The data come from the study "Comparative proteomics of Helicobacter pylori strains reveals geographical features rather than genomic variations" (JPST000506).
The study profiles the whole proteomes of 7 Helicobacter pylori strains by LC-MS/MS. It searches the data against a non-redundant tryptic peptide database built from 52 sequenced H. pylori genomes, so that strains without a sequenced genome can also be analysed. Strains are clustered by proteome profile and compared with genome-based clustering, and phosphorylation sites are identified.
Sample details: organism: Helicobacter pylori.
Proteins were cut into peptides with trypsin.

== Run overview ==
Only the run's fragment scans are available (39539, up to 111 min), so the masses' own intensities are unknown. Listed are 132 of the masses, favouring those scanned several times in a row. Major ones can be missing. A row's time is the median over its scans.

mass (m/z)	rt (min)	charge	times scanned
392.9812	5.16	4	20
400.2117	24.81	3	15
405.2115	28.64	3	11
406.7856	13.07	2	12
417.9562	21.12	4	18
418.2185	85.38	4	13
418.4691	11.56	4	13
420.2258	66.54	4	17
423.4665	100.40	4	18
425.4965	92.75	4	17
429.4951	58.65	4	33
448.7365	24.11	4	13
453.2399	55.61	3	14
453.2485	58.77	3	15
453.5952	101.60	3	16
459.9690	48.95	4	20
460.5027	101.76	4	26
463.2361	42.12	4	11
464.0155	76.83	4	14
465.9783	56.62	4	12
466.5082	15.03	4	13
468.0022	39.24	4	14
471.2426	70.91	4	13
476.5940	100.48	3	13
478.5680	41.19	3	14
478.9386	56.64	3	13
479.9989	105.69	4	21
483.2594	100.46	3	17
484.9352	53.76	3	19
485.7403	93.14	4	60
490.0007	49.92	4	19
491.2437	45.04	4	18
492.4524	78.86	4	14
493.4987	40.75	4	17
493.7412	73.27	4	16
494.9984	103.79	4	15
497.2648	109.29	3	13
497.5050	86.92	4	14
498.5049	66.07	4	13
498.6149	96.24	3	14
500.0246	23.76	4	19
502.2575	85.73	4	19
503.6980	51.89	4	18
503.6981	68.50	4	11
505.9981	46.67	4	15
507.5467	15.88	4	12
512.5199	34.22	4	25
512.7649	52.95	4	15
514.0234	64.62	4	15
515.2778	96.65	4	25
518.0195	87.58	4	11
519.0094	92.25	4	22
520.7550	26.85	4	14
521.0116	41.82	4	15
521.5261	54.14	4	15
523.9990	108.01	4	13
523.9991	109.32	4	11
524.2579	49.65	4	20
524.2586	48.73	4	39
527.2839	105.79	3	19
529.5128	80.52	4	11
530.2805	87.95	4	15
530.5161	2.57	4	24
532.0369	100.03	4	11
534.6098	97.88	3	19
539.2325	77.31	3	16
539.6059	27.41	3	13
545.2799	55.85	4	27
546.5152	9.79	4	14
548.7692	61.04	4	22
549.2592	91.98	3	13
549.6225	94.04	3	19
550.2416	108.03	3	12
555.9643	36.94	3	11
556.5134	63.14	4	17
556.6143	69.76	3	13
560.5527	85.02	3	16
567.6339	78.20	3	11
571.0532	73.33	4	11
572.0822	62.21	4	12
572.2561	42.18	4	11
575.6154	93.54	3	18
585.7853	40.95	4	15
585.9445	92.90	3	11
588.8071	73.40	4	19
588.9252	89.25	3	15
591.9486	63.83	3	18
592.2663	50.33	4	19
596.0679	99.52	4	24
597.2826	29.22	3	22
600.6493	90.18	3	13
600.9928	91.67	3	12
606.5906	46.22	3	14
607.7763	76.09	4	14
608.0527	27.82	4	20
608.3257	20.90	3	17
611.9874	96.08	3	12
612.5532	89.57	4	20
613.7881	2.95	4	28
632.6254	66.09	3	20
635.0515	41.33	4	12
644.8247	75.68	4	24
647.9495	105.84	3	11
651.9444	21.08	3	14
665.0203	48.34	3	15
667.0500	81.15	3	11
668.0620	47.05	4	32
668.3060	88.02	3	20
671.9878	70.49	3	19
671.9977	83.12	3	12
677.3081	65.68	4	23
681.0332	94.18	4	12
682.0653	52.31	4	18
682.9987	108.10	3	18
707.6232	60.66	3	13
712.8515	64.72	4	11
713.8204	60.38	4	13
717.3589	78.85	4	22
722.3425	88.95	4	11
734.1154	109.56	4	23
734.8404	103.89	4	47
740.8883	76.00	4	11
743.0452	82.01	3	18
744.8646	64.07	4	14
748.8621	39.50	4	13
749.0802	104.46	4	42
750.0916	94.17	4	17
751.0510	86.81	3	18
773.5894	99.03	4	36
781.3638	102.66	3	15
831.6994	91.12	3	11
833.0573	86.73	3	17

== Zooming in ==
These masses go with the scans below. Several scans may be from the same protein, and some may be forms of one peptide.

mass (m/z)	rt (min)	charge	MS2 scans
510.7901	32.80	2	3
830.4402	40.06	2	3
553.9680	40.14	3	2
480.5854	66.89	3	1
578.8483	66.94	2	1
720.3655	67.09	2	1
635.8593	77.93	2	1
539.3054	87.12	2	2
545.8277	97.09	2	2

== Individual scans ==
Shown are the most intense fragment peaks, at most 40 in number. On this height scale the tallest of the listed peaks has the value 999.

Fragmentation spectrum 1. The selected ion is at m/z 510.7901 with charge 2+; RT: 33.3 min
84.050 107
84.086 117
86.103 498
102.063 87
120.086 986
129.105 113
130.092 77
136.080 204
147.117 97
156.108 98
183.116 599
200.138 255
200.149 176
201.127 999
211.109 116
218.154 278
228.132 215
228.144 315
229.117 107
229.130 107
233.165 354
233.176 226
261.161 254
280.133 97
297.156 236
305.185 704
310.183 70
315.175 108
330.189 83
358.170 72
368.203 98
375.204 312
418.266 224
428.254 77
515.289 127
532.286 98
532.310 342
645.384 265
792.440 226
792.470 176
Fragment ions: y1 (147.117); y2 (218.154); y3 (305.185); y4 (418.266); y5 (532.310); y6 (645.384); y7 (792.470); b2 (229.117); y1-H2O (129.105); y1-NH3 (130.092); y2-H2O (200.138); y5-NH3 (515.289); b2-H2O (211.109); b3-H2O (358.170); a2 (201.127); internal FLN (375.204); internal LNIS (428.254)
Leading candidate: EVFLNISAK - confident

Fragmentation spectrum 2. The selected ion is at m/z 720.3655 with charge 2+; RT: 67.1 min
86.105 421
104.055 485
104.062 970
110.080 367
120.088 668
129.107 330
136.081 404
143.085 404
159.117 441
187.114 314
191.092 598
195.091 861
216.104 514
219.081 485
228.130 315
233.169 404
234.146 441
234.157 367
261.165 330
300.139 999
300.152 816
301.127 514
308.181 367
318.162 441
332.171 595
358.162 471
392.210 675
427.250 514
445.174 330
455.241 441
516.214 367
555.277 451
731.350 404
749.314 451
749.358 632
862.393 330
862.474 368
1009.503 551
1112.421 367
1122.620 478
Fragment ions: y2 (234.146); y4 (392.210); y5 (555.277); y7 (749.358); y8 (862.474); y9 (1009.503); y10 (1122.620); b2 (187.114); y7-H2O (731.350); b3-H2O (300.139); a2 (159.117); internal SML (332.171); internal FLGH (455.241); imm. M (104.055)
Leading candidate: VSMLFLGHYSASK - confident

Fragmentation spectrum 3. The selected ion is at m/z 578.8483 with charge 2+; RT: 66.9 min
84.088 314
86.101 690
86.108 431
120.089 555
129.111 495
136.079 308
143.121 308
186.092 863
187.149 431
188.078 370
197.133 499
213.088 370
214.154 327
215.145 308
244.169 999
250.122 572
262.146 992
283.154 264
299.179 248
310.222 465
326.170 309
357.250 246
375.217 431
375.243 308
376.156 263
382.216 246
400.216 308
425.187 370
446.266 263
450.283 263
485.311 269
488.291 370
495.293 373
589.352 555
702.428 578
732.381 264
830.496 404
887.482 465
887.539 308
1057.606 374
Fragment ions: y2 (262.146); y3 (375.217); y4 (488.291); y5 (589.352); y6 (702.428); y7 (830.496); y8 (887.539); y10 (1057.606); internal GQIT (400.216)
Leading candidate: VGIGQITIIDK - confident

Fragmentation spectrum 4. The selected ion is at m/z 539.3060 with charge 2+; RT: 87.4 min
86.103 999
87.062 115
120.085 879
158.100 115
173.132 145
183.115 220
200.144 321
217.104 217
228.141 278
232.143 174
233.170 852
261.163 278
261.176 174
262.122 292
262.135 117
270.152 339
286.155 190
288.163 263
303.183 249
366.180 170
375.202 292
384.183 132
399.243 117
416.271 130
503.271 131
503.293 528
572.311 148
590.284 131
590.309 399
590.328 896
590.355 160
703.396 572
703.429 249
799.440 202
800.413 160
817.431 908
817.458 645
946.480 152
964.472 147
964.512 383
Fragment ions: y2 (232.143); y3 (303.183); y4 (416.271); y5 (503.293); y6 (590.328); y7 (703.396); y8 (817.458); y9 (964.512); b2 (261.163); b3 (375.202); y3-NH3 (286.155); y4-NH3 (399.243); y6-H2O (572.311); y8-H2O (799.440); y8-NH3 (800.413); y9-H2O (946.480); a2 (233.170); internal FN (262.122)
Leading candidate: IFNLSSIAGR - confident

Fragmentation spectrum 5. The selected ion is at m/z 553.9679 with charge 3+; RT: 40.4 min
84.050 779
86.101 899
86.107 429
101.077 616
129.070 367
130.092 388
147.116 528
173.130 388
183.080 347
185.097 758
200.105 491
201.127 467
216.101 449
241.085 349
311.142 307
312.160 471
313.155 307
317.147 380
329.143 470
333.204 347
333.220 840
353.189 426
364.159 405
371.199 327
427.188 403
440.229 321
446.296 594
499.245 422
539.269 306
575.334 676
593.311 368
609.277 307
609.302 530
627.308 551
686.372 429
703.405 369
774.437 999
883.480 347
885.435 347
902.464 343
Fragment ions: y1 (147.116); y3 (333.220); y4 (446.296); y5 (575.334); y6 (703.405); y7 (774.437); y8 (902.464); b2 (129.070); y1-NH3 (130.092); y6-NH3 (686.372); y8-NH3 (885.435); b4-H2O (313.155); b5-H2O (427.188); b7-H2O (627.308); internal AQE-H2O (311.142); internal TTN (317.147); internal AQE (329.143); internal QEL-H2O (353.189); internal QEL (371.199)
Leading candidate: GATTNLSLQAQELSVK - confident

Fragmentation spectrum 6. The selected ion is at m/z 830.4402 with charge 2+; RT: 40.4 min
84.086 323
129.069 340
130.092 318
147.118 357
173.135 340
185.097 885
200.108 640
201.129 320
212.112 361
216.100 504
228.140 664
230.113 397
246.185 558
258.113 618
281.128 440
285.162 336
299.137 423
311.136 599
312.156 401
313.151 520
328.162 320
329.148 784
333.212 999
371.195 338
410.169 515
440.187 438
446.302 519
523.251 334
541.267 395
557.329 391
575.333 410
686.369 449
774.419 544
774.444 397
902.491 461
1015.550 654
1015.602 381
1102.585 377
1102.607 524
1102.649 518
Same neutral mass as scan 5, in a different charge state and at about the same time. The peaks in common include that scan's b2, y1, y3, y4, y5 and y7.
Fragment ions: y1 (147.118); y2 (246.185); y3 (333.212); y4 (446.302); y5 (575.333); y7 (774.444); y8 (902.491); y9 (1015.602); y10 (1102.607); b2 (129.069); b3 (230.113); y1-NH3 (130.092); y5-H2O (557.329); y6-NH3 (686.369); b3-H2O (212.112); b4-H2O (313.151); b6-NH3 (541.267); internal AQE-H2O (311.136); internal QAQ (328.162); internal AQE (329.148); internal QEL (371.195)
Leading candidate: GATTNLSLQAQELSVK - confident

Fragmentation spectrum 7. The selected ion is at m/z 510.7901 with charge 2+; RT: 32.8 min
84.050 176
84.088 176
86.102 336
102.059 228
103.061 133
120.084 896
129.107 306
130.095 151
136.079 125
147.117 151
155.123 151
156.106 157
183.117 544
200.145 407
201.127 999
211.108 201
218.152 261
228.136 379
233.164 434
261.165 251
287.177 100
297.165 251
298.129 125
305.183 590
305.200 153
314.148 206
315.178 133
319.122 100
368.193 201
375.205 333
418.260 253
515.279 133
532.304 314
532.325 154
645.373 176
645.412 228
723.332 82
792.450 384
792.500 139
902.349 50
The same precursor as scan 1. Shared peaks include that scan's y1, y2, y3, y4 and y5.
Fragment ions: y1 (147.117); y2 (218.152); y3 (305.183); y4 (418.260); y5 (532.304); y6 (645.412); y7 (792.450); y3-H2O (287.177); y5-NH3 (515.279); b2-H2O (211.108); a2 (201.127); internal FLN (375.205)
Leading candidate: EVFLNISAK - confident

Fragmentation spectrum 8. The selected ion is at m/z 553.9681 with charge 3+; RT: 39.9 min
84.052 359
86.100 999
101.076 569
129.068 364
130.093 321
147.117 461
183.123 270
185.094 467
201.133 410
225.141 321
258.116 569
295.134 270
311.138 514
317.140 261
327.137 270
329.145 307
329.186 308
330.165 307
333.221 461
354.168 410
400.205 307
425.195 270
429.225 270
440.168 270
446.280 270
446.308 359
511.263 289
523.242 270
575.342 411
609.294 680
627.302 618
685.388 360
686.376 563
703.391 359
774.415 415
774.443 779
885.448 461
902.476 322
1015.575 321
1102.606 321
The same precursor as scan 5. Shared peaks include that scan's b2, y1, y3, y4, y5, y6, y7 and y8.
Fragment ions: y1 (147.117); y3 (333.221); y4 (446.308); y5 (575.342); y6 (703.391); y7 (774.443); y8 (902.476); y9 (1015.575); y10 (1102.606); b2 (129.068); y6-H2O (685.388); y6-NH3 (686.376); y8-NH3 (885.448); b7-H2O (627.302); internal AQE-H2O (311.138); internal AQE (329.145); internal TNL (329.186); internal ELS (330.165)
Leading candidate: GATTNLSLQAQELSVK - confident

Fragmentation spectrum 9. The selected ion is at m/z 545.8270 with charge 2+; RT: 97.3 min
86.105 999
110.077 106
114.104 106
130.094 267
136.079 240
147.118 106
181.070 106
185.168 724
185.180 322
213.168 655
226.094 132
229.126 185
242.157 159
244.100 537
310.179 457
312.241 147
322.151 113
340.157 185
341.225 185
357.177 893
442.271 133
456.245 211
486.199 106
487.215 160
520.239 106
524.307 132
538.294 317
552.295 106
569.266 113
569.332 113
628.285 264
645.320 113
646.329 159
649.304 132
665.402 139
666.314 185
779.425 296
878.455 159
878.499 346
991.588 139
Fragment ions: y1 (147.118); y2 (310.179); y4 (538.294); y6 (779.425); y7 (878.499); y8 (991.588); b2 (213.168); b3 (312.241); y5-NH3 (649.304); a2 (185.168); internal VLQ (341.225); internal LQD (357.177); internal VLQD (456.245); internal QDLY (520.239); imm. Y (136.079)
Leading candidate: VLVLQDLYK - confident

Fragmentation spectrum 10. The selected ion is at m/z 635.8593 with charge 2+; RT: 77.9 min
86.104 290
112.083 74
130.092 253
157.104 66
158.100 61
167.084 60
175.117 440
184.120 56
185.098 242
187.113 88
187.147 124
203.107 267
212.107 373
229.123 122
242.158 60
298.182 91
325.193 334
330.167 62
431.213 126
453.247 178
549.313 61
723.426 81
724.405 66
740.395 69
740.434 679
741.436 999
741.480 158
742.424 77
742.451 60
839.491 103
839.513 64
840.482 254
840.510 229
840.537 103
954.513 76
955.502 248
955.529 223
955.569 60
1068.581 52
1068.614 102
Fragment ions: y1 (175.117); y6 (741.436); y7 (840.482); y8 (955.529); y9 (1068.614); b2 (203.107); b4 (431.213); y1-NH3 (158.100); y6-NH3 (724.405); b2-H2O (185.098); b3-H2O (298.182); internal TID (330.167); y6+i (742.451)
Leading candidate: TTIDVPN[Deamidated]LQLR - tentative; alternatively TTIDVPNLQ[Deamidated]LR - doubtful; alternatively TTIDVPNLQLR selected as M+1 - doubtful

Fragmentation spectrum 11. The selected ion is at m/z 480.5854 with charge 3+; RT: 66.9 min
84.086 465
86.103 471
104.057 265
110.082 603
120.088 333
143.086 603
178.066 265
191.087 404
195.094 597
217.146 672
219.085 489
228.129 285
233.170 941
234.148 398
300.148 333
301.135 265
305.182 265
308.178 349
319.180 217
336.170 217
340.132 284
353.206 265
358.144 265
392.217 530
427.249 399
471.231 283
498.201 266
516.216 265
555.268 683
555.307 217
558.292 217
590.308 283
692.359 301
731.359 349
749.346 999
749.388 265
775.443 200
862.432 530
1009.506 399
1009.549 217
Same neutral mass as scan 2, at another charge and at about the same time. Recurring here: that scan's y2, y4, y5, y7 and y9.
Fragment ions: y2 (234.148); y3 (305.182); y4 (392.217); y5 (555.268); y6 (692.359); y7 (749.346); y8 (862.432); y9 (1009.506); y7-H2O (731.359); b3-H2O (300.148); internal GHY (358.144); internal LGHY (471.231)
Leading candidate: VSMLFLGHYSASK - confident

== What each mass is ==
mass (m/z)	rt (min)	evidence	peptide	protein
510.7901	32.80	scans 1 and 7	EVFLNISAK	a variant or close relative of vdlC
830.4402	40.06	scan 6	GATTNLSLQAQELSVK	hefA
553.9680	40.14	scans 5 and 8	GATTNLSLQAQELSVK	hefA
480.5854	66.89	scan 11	VSMLFLGHYSASK	vdlC
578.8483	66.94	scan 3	VGIGQITIIDK	tRNA threonylcarbamoyladenosine dehydratase (A0AAW8XEJ7)
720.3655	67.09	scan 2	VSMLFLGHYSASK	vdlC
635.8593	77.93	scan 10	TTIDVPN[Deamidated]LQLR (uncertain)	hefA
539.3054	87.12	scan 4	IFNLSSIAGR	vdlC
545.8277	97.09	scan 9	VLVLQDLYK	tRNA threonylcarbamoyladenosine dehydratase (A0AAW8XEJ7)

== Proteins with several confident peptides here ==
- Scans 1, 2, 4, 7 and 11: 3 peptides of Probable short-chain type dehydrogenase/reductase VdlC (vdlC, O05730) or of its close relatives.
- Scans 3 and 9: 2 peptides of tRNA threonylcarbamoyladenosine dehydratase (RGC53_02725, A0AAW8XEJ7). These scans cover residues 46-56 and 78-86 of its 219 residues.
- Scans 5, 6, 8 and 10: 2 peptides of Outer-membrane protein of the hefABC efflux system (hefA, A0A238GUZ6). These scans cover residues 93-108 and 279-289 of its 477 residues.